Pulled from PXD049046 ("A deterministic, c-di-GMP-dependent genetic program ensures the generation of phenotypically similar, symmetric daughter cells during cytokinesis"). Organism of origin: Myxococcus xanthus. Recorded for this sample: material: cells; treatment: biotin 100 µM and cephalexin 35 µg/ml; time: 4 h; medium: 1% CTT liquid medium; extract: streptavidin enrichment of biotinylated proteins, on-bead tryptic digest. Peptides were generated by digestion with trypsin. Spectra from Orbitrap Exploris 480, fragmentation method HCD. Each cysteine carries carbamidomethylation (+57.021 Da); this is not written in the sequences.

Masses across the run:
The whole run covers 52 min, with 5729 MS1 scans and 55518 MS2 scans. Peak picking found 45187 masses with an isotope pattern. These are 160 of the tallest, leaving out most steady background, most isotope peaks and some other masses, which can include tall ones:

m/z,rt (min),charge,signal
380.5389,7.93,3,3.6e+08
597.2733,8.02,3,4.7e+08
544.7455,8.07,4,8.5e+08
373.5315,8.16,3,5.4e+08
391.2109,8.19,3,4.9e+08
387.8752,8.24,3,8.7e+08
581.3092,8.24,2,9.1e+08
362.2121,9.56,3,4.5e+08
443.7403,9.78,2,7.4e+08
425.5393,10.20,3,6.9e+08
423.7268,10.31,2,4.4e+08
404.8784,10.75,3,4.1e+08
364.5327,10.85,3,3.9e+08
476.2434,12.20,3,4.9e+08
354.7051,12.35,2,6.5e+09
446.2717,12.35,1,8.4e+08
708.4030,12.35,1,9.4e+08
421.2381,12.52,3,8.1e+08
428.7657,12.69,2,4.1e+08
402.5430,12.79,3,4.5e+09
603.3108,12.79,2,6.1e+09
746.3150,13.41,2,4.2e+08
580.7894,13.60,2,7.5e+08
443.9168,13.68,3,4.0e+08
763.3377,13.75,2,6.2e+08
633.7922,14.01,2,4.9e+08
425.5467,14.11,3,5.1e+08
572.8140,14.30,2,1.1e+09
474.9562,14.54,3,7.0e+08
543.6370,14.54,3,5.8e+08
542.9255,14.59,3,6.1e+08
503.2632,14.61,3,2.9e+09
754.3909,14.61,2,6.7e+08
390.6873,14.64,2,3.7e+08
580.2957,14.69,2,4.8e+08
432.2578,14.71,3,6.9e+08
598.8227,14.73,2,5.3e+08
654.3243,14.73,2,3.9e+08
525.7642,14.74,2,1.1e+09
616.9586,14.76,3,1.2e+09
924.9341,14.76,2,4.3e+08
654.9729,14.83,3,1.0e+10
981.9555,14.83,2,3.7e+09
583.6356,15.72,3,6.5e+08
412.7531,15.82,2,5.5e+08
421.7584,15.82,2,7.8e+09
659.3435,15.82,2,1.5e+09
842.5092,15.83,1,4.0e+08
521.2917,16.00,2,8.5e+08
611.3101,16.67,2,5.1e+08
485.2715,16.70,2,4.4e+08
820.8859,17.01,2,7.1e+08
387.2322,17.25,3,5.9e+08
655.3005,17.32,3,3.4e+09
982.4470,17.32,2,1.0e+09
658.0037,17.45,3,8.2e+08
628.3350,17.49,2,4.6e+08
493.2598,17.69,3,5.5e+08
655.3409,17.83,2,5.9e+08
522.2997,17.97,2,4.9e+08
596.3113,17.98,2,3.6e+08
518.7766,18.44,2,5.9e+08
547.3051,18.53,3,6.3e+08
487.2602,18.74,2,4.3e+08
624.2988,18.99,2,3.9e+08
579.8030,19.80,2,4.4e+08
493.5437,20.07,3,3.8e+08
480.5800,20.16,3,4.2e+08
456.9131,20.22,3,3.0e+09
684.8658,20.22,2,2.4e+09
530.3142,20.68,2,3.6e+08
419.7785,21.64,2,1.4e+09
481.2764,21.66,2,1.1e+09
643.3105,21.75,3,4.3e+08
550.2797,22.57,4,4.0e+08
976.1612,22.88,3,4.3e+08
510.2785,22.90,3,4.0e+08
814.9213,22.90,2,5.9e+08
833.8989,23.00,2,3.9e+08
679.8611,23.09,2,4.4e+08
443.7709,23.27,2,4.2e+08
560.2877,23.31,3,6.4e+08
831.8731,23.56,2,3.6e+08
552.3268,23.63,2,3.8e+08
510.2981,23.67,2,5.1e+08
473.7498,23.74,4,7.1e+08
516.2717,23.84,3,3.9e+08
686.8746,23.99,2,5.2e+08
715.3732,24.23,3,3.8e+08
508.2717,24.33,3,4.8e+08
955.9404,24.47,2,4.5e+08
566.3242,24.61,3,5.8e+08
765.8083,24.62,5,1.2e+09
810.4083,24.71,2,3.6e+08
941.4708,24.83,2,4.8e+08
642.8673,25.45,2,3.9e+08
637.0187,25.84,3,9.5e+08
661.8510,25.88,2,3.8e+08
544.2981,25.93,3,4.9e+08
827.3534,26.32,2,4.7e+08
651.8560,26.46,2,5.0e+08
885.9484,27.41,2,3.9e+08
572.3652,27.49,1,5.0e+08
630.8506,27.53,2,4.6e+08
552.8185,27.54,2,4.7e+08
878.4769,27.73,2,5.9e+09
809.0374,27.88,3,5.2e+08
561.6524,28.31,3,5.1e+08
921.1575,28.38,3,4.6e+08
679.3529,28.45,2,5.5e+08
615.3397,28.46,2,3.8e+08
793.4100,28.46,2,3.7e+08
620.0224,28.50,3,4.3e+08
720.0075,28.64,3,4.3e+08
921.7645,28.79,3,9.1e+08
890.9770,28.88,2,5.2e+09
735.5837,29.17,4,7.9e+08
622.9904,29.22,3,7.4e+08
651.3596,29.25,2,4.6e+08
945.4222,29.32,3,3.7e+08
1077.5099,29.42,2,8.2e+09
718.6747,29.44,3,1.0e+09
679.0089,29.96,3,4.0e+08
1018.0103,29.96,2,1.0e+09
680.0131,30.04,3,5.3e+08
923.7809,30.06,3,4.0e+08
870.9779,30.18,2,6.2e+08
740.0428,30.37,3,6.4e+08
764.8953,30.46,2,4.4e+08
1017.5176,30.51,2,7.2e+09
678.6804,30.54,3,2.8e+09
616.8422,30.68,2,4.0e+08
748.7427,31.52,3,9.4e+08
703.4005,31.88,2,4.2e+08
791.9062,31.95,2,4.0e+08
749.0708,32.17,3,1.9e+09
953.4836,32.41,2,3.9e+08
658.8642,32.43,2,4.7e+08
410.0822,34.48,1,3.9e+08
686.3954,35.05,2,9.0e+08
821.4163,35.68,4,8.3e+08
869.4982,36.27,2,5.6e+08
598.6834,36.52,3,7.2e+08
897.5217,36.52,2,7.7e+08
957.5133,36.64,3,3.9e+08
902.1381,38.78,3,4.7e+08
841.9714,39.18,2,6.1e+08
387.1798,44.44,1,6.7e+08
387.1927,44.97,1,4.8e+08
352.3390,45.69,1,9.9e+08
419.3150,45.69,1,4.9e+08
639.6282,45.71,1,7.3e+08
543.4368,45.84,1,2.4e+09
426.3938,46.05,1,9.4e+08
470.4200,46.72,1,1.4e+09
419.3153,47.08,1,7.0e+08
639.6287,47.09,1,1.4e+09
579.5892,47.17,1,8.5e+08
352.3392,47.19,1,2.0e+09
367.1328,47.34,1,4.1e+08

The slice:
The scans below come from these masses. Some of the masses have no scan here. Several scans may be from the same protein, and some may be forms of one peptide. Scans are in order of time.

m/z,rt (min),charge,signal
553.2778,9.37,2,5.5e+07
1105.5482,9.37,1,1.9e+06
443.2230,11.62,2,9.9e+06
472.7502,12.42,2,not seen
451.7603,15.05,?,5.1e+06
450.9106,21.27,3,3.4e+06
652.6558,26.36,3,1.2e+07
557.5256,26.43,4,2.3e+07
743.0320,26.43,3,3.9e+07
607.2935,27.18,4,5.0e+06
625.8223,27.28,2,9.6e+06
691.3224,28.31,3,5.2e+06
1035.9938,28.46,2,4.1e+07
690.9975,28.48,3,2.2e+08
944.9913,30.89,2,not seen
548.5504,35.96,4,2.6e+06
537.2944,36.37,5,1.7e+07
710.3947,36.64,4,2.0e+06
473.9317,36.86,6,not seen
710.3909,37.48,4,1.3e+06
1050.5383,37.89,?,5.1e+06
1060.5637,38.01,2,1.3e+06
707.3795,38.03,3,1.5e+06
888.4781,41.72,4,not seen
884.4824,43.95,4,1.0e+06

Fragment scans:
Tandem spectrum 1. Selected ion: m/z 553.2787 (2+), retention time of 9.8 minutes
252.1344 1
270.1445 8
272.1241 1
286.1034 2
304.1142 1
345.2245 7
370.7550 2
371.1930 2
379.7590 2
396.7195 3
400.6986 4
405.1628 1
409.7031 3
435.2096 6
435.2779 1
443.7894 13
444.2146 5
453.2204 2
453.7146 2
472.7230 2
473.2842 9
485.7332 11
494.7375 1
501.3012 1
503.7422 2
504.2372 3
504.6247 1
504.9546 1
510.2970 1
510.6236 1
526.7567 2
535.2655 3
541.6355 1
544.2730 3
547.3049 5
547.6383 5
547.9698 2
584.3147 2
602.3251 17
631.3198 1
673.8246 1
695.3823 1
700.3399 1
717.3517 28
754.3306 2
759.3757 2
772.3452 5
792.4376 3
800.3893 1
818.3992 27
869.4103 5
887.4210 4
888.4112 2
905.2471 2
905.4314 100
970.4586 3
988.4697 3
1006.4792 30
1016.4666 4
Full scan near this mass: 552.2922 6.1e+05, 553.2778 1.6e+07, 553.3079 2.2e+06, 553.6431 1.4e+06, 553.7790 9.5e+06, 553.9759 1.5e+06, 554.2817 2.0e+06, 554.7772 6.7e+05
Fragment annotation: y3 = 345.2245; y4 = 473.2842; y5 = 602.3251; y6 = 717.3517; y7 = 818.3992; y7++ = 409.7031; y8 = 905.4314; y8++ = 453.2204; y9 = 1006.4792; y9++ = 503.7422; y5-H2O = 584.3147; y7-H2O = 800.3893; y7-H2O++ = 400.6986; y8-H2O = 887.4210; y8-NH3 = 888.4112; y8-H2O++ = 444.2146; y9-H2O = 988.4697; y9-H2O++ = 494.7375; b3-H2O = 270.1445; b4-H2O = 371.1930; precursor-H2O++ = 544.2730; STD-H2O internal = 286.1034; STD internal = 304.1142; TSTD internal = 405.1628
Best candidate: VTSTDEQLGR
Estimated confidence: 99%

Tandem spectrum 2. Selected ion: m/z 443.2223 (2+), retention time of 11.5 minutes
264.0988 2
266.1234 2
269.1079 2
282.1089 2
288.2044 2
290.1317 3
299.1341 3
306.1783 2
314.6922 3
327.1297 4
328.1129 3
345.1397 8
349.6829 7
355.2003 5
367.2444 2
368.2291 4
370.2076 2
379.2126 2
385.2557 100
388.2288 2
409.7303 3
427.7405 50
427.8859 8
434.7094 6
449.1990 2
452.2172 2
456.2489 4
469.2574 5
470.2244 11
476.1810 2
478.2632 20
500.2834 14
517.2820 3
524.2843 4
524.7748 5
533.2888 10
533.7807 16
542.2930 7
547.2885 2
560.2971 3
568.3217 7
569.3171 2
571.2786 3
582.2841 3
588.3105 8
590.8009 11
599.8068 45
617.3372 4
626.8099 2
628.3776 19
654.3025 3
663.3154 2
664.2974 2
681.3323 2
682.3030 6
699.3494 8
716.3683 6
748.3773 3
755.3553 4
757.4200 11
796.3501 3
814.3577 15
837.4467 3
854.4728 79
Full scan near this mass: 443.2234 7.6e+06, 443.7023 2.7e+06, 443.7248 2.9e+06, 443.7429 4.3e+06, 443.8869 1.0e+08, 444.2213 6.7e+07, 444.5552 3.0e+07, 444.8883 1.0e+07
Fragment annotation: y6 = 568.3217; y7 = 699.3494; b6 = 682.3030; b6-H2O = 664.2974; a2 = 290.1317; precursor-NH3++ = 434.7094
Best candidate: WMAGHVGK
Estimated confidence: 65%
Probably mixed in: MDQTPEKDPLR, 3+, precursor 443.89. Ions: y2 = 288.2044; y3 = 385.2557; b4 = 476.1810; y4 = 500.2834; y5 = 628.3776; y6 = 757.4200; y7 = 854.4728

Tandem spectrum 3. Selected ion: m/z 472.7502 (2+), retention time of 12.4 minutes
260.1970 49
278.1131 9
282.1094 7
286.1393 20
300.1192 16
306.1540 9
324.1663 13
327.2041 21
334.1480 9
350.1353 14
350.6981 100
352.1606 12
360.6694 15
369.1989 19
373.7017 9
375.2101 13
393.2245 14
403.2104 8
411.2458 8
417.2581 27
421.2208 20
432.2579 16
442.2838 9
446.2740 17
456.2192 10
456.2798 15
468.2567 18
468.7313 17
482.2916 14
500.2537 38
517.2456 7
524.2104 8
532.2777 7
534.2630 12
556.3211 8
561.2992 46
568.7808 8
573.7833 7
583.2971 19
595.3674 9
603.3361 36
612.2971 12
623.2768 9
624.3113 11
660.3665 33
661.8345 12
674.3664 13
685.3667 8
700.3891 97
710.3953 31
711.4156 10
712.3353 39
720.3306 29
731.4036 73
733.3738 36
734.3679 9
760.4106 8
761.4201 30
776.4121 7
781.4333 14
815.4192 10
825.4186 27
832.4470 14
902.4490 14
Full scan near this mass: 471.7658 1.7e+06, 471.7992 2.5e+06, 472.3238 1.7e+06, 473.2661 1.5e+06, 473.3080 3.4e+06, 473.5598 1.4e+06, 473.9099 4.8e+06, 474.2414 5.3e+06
Fragment annotation: y3 = 411.2458; y5 = 595.3674; y6 = 710.3953; y7 = 781.4333; b3 = 350.1353; b5 = 534.2630
Best candidate: YADLAVHR
Estimated confidence: 90%
Probably mixed in: STYNQLEDVHGR, 3+, precursor 473.56. Ions: y3 = 369.1989; y5 = 583.2971; y6 = 712.3353; y7 = 825.4186

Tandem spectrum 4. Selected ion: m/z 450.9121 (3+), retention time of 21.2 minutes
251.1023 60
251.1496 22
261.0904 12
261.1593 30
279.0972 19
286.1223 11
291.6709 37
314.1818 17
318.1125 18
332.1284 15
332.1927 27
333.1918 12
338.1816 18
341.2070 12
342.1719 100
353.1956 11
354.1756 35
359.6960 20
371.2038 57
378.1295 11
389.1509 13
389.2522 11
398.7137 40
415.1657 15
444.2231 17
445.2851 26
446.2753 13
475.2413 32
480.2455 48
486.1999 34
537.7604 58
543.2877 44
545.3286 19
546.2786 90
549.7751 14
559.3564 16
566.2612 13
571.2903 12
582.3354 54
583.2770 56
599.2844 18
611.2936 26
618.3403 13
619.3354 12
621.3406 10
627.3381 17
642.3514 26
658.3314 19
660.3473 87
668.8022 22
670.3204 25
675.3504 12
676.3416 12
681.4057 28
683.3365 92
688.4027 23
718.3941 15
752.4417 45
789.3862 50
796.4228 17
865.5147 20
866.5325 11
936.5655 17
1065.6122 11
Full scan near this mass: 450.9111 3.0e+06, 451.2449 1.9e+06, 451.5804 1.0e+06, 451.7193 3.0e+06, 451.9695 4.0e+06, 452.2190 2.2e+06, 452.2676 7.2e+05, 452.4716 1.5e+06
Fragment annotation: y3 = 332.1927; y4 = 445.2851; y5 = 582.3354; y5++ = 291.6709; y6 = 681.4057; y6++ = 341.2070; y7 = 752.4417; y8 = 865.5147; y9 = 936.5655; y10 = 1065.6122; y12++ = 627.3381; b3 = 286.1223; b4 = 415.1657; b5 = 486.1999; b6 = 599.2844; b7 = 670.3204; y3-H2O = 314.1818; y12-H2O++ = 618.3403; a6 = 571.2903; GME internal = 318.1125; MEA internal = 332.1284; GMEA internal = 389.1509
Best candidate: PGMEALAVHINAK
Estimated confidence: 99%

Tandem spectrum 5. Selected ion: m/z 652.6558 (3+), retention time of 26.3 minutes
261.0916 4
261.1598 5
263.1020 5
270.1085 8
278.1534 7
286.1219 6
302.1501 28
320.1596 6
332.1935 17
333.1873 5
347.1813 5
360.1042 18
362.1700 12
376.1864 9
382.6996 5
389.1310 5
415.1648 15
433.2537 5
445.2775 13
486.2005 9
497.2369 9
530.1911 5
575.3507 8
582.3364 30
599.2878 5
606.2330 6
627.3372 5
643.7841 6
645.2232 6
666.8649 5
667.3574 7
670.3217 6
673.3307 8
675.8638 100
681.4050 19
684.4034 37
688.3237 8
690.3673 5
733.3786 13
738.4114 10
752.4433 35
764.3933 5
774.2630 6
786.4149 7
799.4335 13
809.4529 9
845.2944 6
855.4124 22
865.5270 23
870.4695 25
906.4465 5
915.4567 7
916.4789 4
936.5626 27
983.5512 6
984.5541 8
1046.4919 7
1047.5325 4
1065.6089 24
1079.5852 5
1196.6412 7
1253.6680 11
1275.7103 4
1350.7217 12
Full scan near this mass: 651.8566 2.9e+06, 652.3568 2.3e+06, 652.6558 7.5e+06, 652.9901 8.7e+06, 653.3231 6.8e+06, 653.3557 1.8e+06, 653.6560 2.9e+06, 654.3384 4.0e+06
Relative to scan 4, the neutral mass is about 605.23 Da heavier. Shared peaks include scan 4's y4, y5, y6, y7, y8, y9, y10 and y12++.
Fragment annotation: y3 = 332.1935; y4 = 445.2775; y5 = 582.3364; y6 = 681.4050; y7 = 752.4433; y8 = 865.5270; y9 = 936.5626; y10 = 1065.6089; y11 = 1196.6412; y12 = 1253.6680; y12++ = 627.3372; y13 = 1350.7217; y13++ = 675.8638; y14++ = 733.3786; y16++ = 855.4124; b3 = 362.1700; y13-H2O++ = 666.8649; y13-NH3++ = 667.3574; ME internal = 261.0916; DPG internal = 270.1085; PGM internal = 286.1219; DED internal = 360.1042; PGME internal = 415.1648; PGMEA internal = 486.2005; PGMEAL internal = 599.2878
Best candidate: FVDEDPGMEALAVHINAK
Estimated confidence: 99%

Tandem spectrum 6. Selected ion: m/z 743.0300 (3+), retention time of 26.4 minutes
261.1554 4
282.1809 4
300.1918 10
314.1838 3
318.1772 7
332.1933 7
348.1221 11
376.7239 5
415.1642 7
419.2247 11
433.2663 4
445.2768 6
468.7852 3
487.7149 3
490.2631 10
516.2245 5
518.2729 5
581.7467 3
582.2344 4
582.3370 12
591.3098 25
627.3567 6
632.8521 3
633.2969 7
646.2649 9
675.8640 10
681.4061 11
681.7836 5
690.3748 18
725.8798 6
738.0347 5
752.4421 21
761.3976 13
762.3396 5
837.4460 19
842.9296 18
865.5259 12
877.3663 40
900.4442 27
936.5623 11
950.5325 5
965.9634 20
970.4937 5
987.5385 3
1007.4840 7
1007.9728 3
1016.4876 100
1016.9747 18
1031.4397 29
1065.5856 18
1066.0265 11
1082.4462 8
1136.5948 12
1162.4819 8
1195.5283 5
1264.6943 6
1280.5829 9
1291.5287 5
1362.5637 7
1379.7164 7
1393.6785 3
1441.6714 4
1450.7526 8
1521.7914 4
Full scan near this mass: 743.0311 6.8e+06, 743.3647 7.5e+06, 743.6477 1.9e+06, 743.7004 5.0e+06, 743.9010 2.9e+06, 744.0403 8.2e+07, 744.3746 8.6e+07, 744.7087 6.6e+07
Against scan 5, this peptide measures about 271.12 Da heavier. The peaks in common include that scan's y3, y4, y5, y6, y7, y8, y9 and y13++. Moved by the same mass: scan 5's b3 to 633.2969 (b5 here).
Fragment annotation: y3 = 332.1933; y4 = 445.2768; y5 = 582.3370; y6 = 681.4061; y7 = 752.4421; y7++ = 376.7239; y8 = 865.5259; y8++ = 433.2663; y9 = 936.5623; y9++ = 468.7852; y13++ = 675.8640; b4 = 518.2729; b5 = 633.2969; b6 = 762.3396; b7 = 877.3663; b8++ = 487.7149; b9 = 1031.4397; b9++ = 516.2245; b10 = 1162.4819; b10++ = 581.7467; b11 = 1291.5287; b11++ = 646.2649; b12 = 1362.5637; b12++ = 681.7836; y3-H2O = 314.1838; PGME internal = 415.1642
Best candidate: RDFVDEDPGMEALAVHINAK
Estimated confidence: 99%

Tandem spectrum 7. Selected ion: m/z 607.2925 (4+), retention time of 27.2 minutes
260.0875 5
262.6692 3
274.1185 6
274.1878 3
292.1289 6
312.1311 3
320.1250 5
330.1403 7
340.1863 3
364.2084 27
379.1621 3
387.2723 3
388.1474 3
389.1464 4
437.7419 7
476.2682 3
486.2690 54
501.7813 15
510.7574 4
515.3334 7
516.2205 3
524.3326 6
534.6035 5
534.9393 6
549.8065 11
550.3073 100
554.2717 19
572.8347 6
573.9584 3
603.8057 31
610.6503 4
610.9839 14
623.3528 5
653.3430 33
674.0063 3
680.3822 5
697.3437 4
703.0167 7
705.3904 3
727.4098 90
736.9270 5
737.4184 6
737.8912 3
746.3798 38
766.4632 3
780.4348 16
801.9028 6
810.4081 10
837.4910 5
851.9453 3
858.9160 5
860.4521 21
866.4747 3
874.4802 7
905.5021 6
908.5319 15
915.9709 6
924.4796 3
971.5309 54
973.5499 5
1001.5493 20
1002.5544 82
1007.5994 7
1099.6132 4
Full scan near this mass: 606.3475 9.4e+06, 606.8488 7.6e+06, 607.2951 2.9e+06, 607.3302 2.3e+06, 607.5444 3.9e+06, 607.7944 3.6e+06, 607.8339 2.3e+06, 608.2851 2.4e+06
Fragment annotation: y2 = 274.1878; y3 = 387.2723; y4 = 524.3326; y4++ = 262.6692; y6 = 766.4632; y7 = 837.4910; y8 = 908.5319; y9 = 1007.5994; y10++ = 572.8347; y11++ = 623.3528; y12++ = 680.3822; y13++ = 736.9270; y14++ = 780.4348; y15++ = 860.4521; y16++ = 924.4796; y18+++ = 674.0063; y19+++ = 703.0167; b3 = 320.1250; y15-NH3++ = 851.9453; y16-NH3++ = 915.9709; b4-H2O = 389.1464; a3 = 292.1289
Best candidate: N[Deamidated]GFSGDQCSLNTHVAAIEHIVR
Estimated confidence: 99%

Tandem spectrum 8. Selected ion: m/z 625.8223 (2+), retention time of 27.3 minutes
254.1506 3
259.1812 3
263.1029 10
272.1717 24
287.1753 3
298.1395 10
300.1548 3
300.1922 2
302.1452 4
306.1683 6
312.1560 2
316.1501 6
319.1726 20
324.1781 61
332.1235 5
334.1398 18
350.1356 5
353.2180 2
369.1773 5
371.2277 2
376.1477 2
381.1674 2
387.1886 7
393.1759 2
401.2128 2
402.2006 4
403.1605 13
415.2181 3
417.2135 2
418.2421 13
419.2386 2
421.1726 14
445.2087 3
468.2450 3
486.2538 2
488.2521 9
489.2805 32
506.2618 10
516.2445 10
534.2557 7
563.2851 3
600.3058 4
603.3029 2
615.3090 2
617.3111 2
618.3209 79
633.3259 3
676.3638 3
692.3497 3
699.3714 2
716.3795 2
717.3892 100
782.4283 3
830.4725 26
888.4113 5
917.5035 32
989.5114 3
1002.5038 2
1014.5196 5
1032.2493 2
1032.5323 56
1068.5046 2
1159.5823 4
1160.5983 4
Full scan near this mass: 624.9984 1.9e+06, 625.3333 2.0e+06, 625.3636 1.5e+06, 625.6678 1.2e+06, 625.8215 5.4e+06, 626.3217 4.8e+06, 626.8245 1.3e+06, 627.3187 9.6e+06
Fragment annotation: y3 = 319.1726; y4 = 418.2421; y5 = 489.2805; y6 = 618.3209; y7 = 717.3892; y8 = 830.4725; y9 = 917.5035; y10 = 1032.5323; b3 = 334.1398; b4 = 421.1726; b5 = 534.2557; b6 = 633.3259; y3-NH3 = 302.1452; y4-NH3 = 401.2128; y6-H2O = 600.3058; y10-H2O = 1014.5196; b4-H2O = 403.1605; b5-H2O = 516.2445; b6-H2O = 615.3090; a4 = 393.1759; a5 = 506.2618; precursor-NH3++ = 617.3111; FD internal = 263.1029; DSL-H2O internal = 298.1395; VEA internal = 300.1548; SLV internal = 300.1922; DSL internal = 316.1501; FDS-H2O internal = 332.1235; FDS internal = 350.1356; EAVS internal = 387.1886; DSLV internal = 415.2181
Best candidate: AFDSLVEAVSGR
Estimated confidence: 99%

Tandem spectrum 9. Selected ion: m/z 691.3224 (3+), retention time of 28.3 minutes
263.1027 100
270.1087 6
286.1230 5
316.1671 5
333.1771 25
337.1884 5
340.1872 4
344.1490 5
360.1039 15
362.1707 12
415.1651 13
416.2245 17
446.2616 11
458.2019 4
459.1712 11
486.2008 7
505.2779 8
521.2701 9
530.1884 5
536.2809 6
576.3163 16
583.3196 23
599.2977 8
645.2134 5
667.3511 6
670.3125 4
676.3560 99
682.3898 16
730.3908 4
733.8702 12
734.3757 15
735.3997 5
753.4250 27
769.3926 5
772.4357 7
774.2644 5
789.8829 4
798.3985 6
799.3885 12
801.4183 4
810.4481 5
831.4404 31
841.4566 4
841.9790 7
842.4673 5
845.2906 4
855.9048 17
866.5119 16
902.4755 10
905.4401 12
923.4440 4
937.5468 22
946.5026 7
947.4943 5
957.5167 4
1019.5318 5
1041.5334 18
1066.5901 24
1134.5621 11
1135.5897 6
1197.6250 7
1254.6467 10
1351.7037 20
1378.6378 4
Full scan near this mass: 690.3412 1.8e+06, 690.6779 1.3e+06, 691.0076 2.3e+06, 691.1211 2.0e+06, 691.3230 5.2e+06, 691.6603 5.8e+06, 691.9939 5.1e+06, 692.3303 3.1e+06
Fragment annotation: y3 = 333.1771; y4 = 446.2616; y5 = 583.3196; y6 = 682.3898; y7 = 753.4250; y8 = 866.5119; y9 = 937.5468; y10 = 1066.5901; y11 = 1197.6250; y12 = 1254.6467; y13 = 1351.7037; y13++ = 676.3560; y14++ = 733.8702; y15++ = 798.3985; y16++ = 855.9048; y17++ = 905.4401; b2 = 263.1027; b3 = 362.1707; y13-H2O++ = 667.3511; y15-NH3++ = 789.8829; DPG internal = 270.1087; PGM internal = 286.1230; DED internal = 360.1039; PGME internal = 415.1651; VDED internal = 459.1712; PGMEA internal = 486.2008; y14++ isotope = 734.3757
Best candidate: DFVDEDPGMEALAVHIN[Deamidated]AK
Estimated confidence: 95%

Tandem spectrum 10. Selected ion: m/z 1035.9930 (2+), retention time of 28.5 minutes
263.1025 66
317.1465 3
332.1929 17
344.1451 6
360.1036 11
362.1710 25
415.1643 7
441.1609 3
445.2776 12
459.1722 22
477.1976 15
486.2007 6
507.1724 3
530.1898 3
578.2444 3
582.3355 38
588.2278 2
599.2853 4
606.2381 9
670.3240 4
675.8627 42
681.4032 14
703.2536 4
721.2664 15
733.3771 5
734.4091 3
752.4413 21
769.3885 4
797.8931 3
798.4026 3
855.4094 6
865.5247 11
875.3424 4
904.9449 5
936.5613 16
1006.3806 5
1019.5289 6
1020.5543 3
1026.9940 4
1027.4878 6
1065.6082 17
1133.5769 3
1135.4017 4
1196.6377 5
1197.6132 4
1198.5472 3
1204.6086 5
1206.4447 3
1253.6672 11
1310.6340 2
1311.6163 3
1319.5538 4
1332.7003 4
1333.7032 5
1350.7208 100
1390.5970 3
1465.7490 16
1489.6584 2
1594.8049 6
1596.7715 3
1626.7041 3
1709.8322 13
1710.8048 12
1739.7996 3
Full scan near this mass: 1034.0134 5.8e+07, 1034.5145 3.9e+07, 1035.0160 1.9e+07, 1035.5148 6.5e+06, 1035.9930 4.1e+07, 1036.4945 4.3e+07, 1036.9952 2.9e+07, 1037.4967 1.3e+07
Relative to scan 9, the neutral mass is about 0.97 Da lighter. The peaks in common include that scan's b2 and b3. Moved by the same mass: scan 9's y4 to 445.2776, y5 to 582.3355, y6 to 681.4032, y7 to 752.4413, y8 to 865.5247.
Fragment annotation: y3 = 332.1929; y4 = 445.2776; y5 = 582.3355; y6 = 681.4032; y7 = 752.4413; y8 = 865.5247; y9 = 936.5613; y10 = 1065.6082; y11 = 1196.6377; y12 = 1253.6672; y13 = 1350.7208; y13++ = 675.8627; y14 = 1465.7490; y14++ = 733.3771; y15++ = 797.8931; y16++ = 855.4094; y17++ = 904.9449; b2 = 263.1025; b3 = 362.1710; b4 = 477.1976; b5 = 606.2381; b6 = 721.2664; b8 = 875.3424; b9 = 1006.3806; b12 = 1319.5538; b14 = 1489.6584; b15 = 1626.7041; b16 = 1739.7996; y13-H2O = 1332.7003; y13-NH3 = 1333.7032; b5-H2O = 588.2278; b6-H2O = 703.2536; a5 = 578.2444; precursor-H2O++ = 1026.9940; precursor-NH3++ = 1027.4878; VDE internal = 344.1451; DED internal = 360.1036; PGME internal = 415.1643; VDED internal = 459.1722; PGMEA internal = 486.2007; PGMEAL internal = 599.2853
Best candidate: DFVDEDPGMEALAVHINAK
Estimated confidence: 99%

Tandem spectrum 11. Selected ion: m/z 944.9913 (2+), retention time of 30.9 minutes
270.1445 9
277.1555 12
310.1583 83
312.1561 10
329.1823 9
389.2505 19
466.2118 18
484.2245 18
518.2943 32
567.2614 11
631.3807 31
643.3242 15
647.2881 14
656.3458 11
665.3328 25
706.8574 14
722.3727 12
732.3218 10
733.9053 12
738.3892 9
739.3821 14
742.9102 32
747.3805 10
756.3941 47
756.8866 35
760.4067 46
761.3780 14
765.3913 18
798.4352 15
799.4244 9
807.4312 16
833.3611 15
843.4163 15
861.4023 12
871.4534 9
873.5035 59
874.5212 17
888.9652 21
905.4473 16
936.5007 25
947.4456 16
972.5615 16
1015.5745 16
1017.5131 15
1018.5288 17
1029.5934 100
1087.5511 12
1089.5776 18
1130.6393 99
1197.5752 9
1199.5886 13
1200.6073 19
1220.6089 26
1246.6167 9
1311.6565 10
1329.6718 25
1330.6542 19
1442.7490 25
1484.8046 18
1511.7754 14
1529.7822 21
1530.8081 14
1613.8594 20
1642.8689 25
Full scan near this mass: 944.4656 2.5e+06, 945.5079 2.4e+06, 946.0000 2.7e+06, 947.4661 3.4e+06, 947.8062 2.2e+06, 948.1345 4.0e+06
Fragment annotation: y9 = 1015.5745; b10 = 1087.5511; b11 = 1200.6073; b12 = 1329.6718; b12++ = 665.3328; b13 = 1442.7490; b14 = 1529.7822; b14++ = 765.3913; b15 = 1642.8689; b16++ = 871.4534; b3-H2O = 270.1445; b12-H2O = 1311.6565; b14-H2O = 1511.7754; b14-H2O++ = 756.3941; b14-NH3++ = 756.8866; precursor-NH3++ = 936.5007
Best candidate: VTSTDEQLGRIELSLVE
Estimated confidence: 90%
Probably mixed in: VVDGDAIMAICTGELVAR, 2+, precursor 945.47. Ions: y8 = 905.4473; y9 = 1018.5288; y10 = 1089.5776; y11 = 1220.6089

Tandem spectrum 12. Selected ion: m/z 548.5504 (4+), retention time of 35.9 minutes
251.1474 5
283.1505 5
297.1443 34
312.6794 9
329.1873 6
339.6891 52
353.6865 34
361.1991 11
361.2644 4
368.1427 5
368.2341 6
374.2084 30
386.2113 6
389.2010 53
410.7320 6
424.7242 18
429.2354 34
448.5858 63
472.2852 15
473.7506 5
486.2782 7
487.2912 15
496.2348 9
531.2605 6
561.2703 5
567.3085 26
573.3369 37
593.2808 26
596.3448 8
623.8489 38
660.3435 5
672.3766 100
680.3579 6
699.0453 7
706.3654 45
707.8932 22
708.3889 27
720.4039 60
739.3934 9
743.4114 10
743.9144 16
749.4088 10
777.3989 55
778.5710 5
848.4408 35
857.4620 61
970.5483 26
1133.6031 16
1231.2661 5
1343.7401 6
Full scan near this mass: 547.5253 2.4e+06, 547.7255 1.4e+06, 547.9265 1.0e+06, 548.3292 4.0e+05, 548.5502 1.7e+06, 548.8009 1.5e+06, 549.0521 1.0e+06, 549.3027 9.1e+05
Fragment annotation: y4 = 472.2852; y5 = 573.3369; y6 = 720.4039; y7 = 857.4620; y7++ = 429.2354; y8 = 970.5483; y9 = 1133.6031; y9++ = 567.3085; y10++ = 623.8489; y11 = 1343.7401; y11++ = 672.3766; y11+++ = 448.5858; y12++ = 707.8932; y13++ = 743.4114; b6 = 593.2808; b6++ = 297.1443; b7 = 706.3654; b7++ = 353.6865; b8 = 777.3989; b8++ = 389.2010; b9 = 848.4408; b9++ = 424.7242; y3-NH3 = 368.2341; a8 = 749.4088; LH internal = 251.1474; PLY internal = 374.2084; PLYL internal = 487.2912; y12++ isotope = 708.3889; y13++ isotope = 743.9144
Best candidate: PGPHFGLAAPLYLHFTSPIR
Estimated confidence: 99%

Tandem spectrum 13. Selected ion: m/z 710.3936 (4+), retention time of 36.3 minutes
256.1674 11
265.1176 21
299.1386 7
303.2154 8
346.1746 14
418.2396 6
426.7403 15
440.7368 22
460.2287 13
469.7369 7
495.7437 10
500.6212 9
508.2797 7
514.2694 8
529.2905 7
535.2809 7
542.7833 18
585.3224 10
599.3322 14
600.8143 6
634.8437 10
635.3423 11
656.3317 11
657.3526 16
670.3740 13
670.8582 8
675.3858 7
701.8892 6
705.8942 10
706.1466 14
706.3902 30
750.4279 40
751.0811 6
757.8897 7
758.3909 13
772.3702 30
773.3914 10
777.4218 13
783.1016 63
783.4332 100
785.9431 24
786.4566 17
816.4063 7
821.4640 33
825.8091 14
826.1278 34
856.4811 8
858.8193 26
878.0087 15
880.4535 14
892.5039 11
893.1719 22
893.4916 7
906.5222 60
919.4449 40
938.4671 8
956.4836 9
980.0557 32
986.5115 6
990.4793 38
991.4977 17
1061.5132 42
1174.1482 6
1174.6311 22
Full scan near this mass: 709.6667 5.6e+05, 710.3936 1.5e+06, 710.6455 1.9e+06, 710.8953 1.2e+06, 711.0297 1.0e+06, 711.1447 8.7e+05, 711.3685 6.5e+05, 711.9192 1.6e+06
Fragment annotation: y12++ = 750.4279; y12+++ = 500.6212; y13++ = 785.9431; y14++ = 821.4640; y15++ = 878.0087; y16++ = 906.5222; y17++ = 980.0557; y21++ = 1174.1482; y21+++ = 783.1016; y22+++ = 825.8091; y23+++ = 858.8193; y24+++ = 892.5039; b2 = 265.1176; b8 = 880.4535; b8++ = 440.7368; b9++ = 514.2694; b10++ = 542.7833; b11++ = 599.3322; b12++ = 634.8437; b13++ = 670.3740; y13-NH3++ = 777.4218; b3-H2O = 346.1746; precursor-H2O++++ = 705.8942; precursor-NH3++++ = 706.1466; LAA internal = 256.1674; b12++ isotope = 635.3423; y21+++ isotope = 783.4332
Best candidate: YTVKPGPHFGLAAPLYLHFTSPIRR
Estimated confidence: 90%

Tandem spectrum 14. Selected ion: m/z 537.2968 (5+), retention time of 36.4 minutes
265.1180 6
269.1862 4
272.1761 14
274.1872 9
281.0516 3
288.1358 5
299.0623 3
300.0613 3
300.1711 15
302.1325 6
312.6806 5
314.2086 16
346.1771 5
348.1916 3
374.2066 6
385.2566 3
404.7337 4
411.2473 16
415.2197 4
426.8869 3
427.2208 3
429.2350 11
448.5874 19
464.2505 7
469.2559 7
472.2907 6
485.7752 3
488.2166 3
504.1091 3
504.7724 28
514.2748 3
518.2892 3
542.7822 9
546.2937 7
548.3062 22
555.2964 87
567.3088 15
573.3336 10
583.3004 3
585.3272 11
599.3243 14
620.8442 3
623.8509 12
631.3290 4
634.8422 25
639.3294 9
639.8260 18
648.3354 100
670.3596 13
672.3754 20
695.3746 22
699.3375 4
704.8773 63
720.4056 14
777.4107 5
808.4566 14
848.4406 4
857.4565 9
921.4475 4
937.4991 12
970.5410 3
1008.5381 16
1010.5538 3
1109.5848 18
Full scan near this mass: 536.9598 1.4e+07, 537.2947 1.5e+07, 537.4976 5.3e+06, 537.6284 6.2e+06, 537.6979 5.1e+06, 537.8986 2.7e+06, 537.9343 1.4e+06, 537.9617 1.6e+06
Relative to scan 13, this peptide measures about 156.10 Da lighter. The peaks in common include that scan's b2, b9++, b10++, b11++, b12++ and b13++. Shifted by that mass, divided by the ion's charge: that scan's y12++ to 672.3754 (y11++ here), y12+++ to 448.5874 (y11+++ here).
Fragment annotation: y3 = 385.2566; y4 = 472.2907; y5 = 573.3336; y6 = 720.4056; y7 = 857.4565; y7++ = 429.2350; y8 = 970.5410; y8++ = 485.7752; y9++ = 567.3088; y10++ = 623.8509; y11++ = 672.3754; y11+++ = 448.5874; b2 = 265.1180; b9++ = 514.2748; b10++ = 542.7822; b11++ = 599.3243; b12++ = 634.8422; b13++ = 670.3596; y18-NH3++ = 1010.5538; b3-H2O = 346.1771; b16-NH3++ = 848.4406; PLY internal = 374.2066
Best candidate: YTVKPGPHFGLAAPLYLHFTSPIR
Estimated confidence: 99%
Probably mixed in: SLLWTAELFHHVR, 3+, precursor 536.96. Ions: y2 = 274.1872; b3 = 314.2086; y3 = 411.2473; y4 = 548.3062; y5 = 695.3746; y6 = 808.4566; y7 = 937.4991; y8 = 1008.5381; y9 = 1109.5848

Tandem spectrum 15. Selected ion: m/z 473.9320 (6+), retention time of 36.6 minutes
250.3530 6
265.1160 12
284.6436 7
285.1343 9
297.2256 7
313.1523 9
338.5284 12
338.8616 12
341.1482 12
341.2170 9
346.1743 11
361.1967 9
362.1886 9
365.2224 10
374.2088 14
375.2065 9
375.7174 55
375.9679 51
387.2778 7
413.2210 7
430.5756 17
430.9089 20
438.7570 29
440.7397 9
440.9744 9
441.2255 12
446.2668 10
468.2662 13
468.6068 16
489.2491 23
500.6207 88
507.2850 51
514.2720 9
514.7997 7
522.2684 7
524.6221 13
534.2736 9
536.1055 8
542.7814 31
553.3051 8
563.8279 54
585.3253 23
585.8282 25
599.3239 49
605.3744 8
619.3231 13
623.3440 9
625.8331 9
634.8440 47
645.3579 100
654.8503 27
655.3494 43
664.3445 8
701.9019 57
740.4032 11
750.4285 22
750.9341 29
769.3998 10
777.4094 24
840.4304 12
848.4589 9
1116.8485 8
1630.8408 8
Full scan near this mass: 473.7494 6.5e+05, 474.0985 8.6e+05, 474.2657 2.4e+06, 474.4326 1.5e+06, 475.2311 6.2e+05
Same neutral mass as scan 13, at another charge and at about the same time. The peaks in common include scan 13's b2, b8++, b9++, b10++, b11++, b12++, y12++ and y12+++.
Fragment annotation: y6++ = 365.2224; y7++ = 438.7570; y8++ = 507.2850; y8+++ = 338.5284; y9++ = 563.8279; y10++ = 645.3579; y10+++ = 430.5756; y11++ = 701.9019; y11+++ = 468.2662; y12++ = 750.4285; y12+++ = 500.6207; b2 = 265.1160; b8++ = 440.7397; b9++ = 514.2720; b10++ = 542.7814; b10+++ = 362.1886; b11++ = 599.3239; b12++ = 634.8440; b3-H2O = 346.1743; b10-NH3++ = 534.2736; b12-H2O++ = 625.8331; HF internal = 285.1343; PLY internal = 374.2088; y8+++ isotope = 338.8616; y10+++ isotope = 430.9089; y12++ isotope = 750.9341
Best candidate: YTVKPGPHFGLAAPLYLHFTSPIRR
Estimated confidence: 99%

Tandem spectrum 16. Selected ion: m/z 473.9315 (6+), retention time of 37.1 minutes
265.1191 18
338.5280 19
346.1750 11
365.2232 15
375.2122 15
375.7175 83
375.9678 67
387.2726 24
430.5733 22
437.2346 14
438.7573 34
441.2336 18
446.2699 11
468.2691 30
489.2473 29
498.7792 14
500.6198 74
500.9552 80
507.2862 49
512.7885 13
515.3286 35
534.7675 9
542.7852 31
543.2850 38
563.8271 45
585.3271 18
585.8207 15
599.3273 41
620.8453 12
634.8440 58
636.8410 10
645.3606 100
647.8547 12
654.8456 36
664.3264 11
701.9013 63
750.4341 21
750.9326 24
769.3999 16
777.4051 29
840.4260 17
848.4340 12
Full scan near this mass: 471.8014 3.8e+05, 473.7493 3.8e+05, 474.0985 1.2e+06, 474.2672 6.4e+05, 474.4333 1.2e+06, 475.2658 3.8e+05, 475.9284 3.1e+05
Same neutral mass as scan 13, in a different charge state. The peaks in common include scan 13's b2, b10++, b11++, b12++, y12++ and y12+++.
Fragment annotation: y6++ = 365.2232; y7++ = 438.7573; y8++ = 507.2862; y8+++ = 338.5280; y9++ = 563.8271; y10++ = 645.3606; y10+++ = 430.5733; y11++ = 701.9013; y11+++ = 468.2691; y12++ = 750.4341; y12+++ = 500.6198; b2 = 265.1191; b10++ = 542.7852; b11++ = 599.3273; b12++ = 634.8440; y8-NH3++ = 498.7792; y10-NH3++ = 636.8410; b3-H2O = 346.1750; b16-NH3++ = 848.4340; y12+++ isotope = 500.9552; b10++ isotope = 543.2850; y12++ isotope = 750.9326
Best candidate: YTVKPGPHFGLAAPLYLHFTSPIRR
Estimated confidence: 90%
Probably mixed in: GPMLHGALMQLVR, 3+, precursor 474.93. Ions: y3 = 387.2726; y4 = 515.3286; b7 = 664.3264; b8 = 777.4051

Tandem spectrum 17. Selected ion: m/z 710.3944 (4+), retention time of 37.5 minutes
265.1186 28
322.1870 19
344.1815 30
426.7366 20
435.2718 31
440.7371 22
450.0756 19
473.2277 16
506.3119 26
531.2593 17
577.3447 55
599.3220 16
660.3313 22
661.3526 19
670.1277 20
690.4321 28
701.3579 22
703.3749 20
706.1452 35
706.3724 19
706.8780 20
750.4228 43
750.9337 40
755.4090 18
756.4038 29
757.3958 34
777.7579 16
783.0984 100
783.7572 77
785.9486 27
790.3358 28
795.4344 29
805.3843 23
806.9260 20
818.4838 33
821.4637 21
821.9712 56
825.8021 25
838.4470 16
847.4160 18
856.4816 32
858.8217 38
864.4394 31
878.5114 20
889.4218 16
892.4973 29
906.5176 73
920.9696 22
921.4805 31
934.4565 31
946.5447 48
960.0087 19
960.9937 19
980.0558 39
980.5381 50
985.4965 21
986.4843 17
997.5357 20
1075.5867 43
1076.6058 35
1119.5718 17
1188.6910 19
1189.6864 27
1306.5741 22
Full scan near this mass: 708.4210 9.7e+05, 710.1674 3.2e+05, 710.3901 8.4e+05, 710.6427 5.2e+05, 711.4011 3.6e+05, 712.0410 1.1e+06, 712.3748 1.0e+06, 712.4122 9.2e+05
The same neutral mass as scan 15, in a different charge state. Shared peaks include scan 15's b2, b8++, b11++ and y12++.
Fragment annotation: y12++ = 750.4228; y13++ = 785.9486; y14++ = 821.4637; y16++ = 906.5176; y17++ = 980.0558; y21+++ = 783.0984; y22+++ = 825.8021; y23+++ = 858.8217; y24+++ = 892.4973; b2 = 265.1186; b8++ = 440.7371; b11++ = 599.3220; b13-H2O++ = 661.3526; precursor-NH3++++ = 706.1452
Best candidate: YTVKPGPHFGLAAPLYLHFTSPIRR
Estimated confidence: 90%
Probably mixed in: TELEQQLAALFR, 2+, precursor 709.88. Ions: y2 = 322.1870; b3 = 344.1815; y3 = 435.2718; b4 = 473.2277; y4 = 506.3119; y5 = 577.3447; y6 = 690.4321; y7 = 818.4838; y8 = 946.5447; y9 = 1075.5867

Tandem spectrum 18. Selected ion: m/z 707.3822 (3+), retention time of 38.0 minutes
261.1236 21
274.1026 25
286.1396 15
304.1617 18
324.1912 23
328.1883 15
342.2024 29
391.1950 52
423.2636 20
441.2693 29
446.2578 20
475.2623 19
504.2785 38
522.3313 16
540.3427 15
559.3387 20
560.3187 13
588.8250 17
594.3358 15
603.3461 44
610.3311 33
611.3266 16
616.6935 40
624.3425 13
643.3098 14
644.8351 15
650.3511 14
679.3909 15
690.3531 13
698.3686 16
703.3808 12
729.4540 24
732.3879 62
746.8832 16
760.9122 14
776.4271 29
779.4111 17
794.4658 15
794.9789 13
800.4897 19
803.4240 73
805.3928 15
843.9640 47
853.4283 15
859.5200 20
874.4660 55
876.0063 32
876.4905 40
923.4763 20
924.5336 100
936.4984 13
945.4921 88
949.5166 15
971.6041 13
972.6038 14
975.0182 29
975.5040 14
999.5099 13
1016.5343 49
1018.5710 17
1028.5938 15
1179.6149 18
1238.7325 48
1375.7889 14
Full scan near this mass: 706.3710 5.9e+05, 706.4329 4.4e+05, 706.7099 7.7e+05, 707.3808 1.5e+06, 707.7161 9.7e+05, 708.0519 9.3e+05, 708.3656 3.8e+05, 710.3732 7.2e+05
Fragment annotation: y2 = 304.1617; y3 = 391.1950; y4 = 504.2785; y5 = 603.3461; y6 = 732.3879; y7 = 803.4240; y8 = 874.4660; y9 = 945.4921; y10 = 1016.5343; y11 = 1179.6149; b3 = 342.2024; b4 = 441.2693; b5 = 540.3427; y10-NH3 = 999.5099; b3-H2O = 324.1912; b4-H2O = 423.2636; b5-H2O = 522.3313
Best candidate: ELVVVSLSNYAAAAEVLSER
Estimated confidence: 99%

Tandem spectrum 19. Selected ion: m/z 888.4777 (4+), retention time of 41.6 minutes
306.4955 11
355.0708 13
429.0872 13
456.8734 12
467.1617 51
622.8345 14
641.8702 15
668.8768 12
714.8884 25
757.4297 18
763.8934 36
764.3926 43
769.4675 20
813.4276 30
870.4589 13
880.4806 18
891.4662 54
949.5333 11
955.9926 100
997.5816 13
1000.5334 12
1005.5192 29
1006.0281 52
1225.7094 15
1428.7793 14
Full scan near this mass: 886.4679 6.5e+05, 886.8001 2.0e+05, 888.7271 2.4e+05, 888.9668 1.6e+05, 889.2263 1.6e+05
Fragment annotation: y15++ = 763.8934; y16++ = 813.4276; y18++ = 891.4662; y19++ = 955.9926; y20++ = 1005.5192; b7 = 769.4675; b13 = 1428.7793; b13++ = 714.8884; y15++ isotope = 764.3926; y20++ isotope = 1006.0281
Best candidate: VRPFGLVVQLDGM[Oxidation]LVEGVVPADALSGGPFRPDAR
Estimated confidence: 60%

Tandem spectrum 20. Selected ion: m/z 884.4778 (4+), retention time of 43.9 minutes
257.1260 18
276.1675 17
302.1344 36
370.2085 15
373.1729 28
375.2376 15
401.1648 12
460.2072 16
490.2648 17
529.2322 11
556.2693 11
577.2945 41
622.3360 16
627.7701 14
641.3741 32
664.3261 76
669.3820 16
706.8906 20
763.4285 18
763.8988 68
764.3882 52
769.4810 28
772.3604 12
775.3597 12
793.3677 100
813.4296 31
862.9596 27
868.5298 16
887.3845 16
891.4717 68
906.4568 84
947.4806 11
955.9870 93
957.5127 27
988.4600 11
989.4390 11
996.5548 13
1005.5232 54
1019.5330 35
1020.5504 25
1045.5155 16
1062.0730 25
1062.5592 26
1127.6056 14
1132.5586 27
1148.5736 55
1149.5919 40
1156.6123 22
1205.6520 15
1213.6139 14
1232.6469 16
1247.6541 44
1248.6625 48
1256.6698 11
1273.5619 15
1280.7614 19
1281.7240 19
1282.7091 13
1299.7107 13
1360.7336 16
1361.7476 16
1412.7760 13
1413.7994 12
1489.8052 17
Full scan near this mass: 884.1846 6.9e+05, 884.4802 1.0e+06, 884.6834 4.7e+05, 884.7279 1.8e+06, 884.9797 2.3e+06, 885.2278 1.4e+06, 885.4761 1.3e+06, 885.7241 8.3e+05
Fragment annotation: y12++ = 622.3360; y15++ = 763.8988; y16++ = 813.4296; y17++ = 862.9596; y18++ = 891.4717; y19++ = 955.9870; y20++ = 1005.5232; y21++ = 1062.0730; y22++ = 1127.6056; y24++ = 1213.6139; y29++ = 1489.8052; b7 = 769.4810; b8 = 868.5298; b12 = 1281.7240; b12++ = 641.3741; b13 = 1412.7760; b13++ = 706.8906; b14++ = 763.4285; y19-NH3++ = 947.4806; b19-NH3++ = 996.5548
Best candidate: VRPFGLVVQLDGMLVEGVVPADALSGGPFRPDAR
Estimated confidence: 90%

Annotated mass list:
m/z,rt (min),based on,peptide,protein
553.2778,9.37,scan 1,VTSTDEQLGR,exoribonuclease II (Q1DGB6)
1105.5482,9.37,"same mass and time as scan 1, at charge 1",VTSTDEQLGR,exoribonuclease II (Q1DGB6)
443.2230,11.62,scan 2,WMAGHVGK (uncertain),"exoribonuclease II (Q1DGB6), if the peptide is right"
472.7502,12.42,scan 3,YADLAVHR,exoribonuclease II (Q1DGB6)
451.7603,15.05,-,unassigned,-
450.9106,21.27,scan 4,PGMEALAVHINAK,exoribonuclease II (Q1DGB6)
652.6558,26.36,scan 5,FVDEDPGMEALAVHINAK,exoribonuclease II (Q1DGB6)
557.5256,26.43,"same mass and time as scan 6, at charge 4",RDFVDEDPGMEALAVHINAK,exoribonuclease II (Q1DGB6)
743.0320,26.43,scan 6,RDFVDEDPGMEALAVHINAK,exoribonuclease II (Q1DGB6)
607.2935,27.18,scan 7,N[Deamidated]GFSGDQCSLNTHVAAIEHIVR,"NADP oxidoreductase, coenzyme F420-dependent (Q1DAE6)"
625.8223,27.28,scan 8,AFDSLVEAVSGR,"NADP oxidoreductase, coenzyme F420-dependent (Q1DAE6)"
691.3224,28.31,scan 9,DFVDEDPGMEALAVHIN[Deamidated]AK,exoribonuclease II (Q1DGB6)
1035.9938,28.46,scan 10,DFVDEDPGMEALAVHINAK,exoribonuclease II (Q1DGB6)
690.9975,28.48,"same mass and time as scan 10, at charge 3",DFVDEDPGMEALAVHINAK,exoribonuclease II (Q1DGB6)
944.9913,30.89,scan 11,VTSTDEQLGRIELSLVE,exoribonuclease II (Q1DGB6)
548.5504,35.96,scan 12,PGPHFGLAAPLYLHFTSPIR,exoribonuclease II (Q1DGB6)
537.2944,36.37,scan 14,YTVKPGPHFGLAAPLYLHFTSPIR,exoribonuclease II (Q1DGB6)
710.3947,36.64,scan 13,YTVKPGPHFGLAAPLYLHFTSPIRR,exoribonuclease II (Q1DGB6)
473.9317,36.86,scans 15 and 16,YTVKPGPHFGLAAPLYLHFTSPIRR,exoribonuclease II (Q1DGB6)
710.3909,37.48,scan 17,YTVKPGPHFGLAAPLYLHFTSPIRR,exoribonuclease II (Q1DGB6)
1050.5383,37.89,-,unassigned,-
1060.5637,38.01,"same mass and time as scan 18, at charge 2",ELVVVSLSNYAAAAEVLSER,"NADP oxidoreductase, coenzyme F420-dependent (Q1DAE6)"
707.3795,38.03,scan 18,ELVVVSLSNYAAAAEVLSER,"NADP oxidoreductase, coenzyme F420-dependent (Q1DAE6)"
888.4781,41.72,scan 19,VRPFGLVVQLDGM[Oxidation]LVEGVVPADALSGGPFRPDAR (uncertain),"exoribonuclease II (Q1DGB6), if the peptide is right"
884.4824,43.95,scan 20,VRPFGLVVQLDGMLVEGVVPADALSGGPFRPDAR,exoribonuclease II (Q1DGB6)

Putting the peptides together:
- Scans 1, 3, 4, 5, 6, 9, 10, 11, 12, 13, 14, 15, 16, 17 and 20: 11 peptides of exoribonuclease II (MXAN_0024, Q1DGB6). These scans cover residues 465-497, 507-526, 561-594 and 615-631 of its 631 residues. Scans 2 and 19 may belong here too.
- Scans 7, 8 and 18: 3 peptides of NADP oxidoreductase, coenzyme F420-dependent (MXAN_2154, Q1DAE6). These scans cover residues 53-84 and 232-253 of its 295 residues.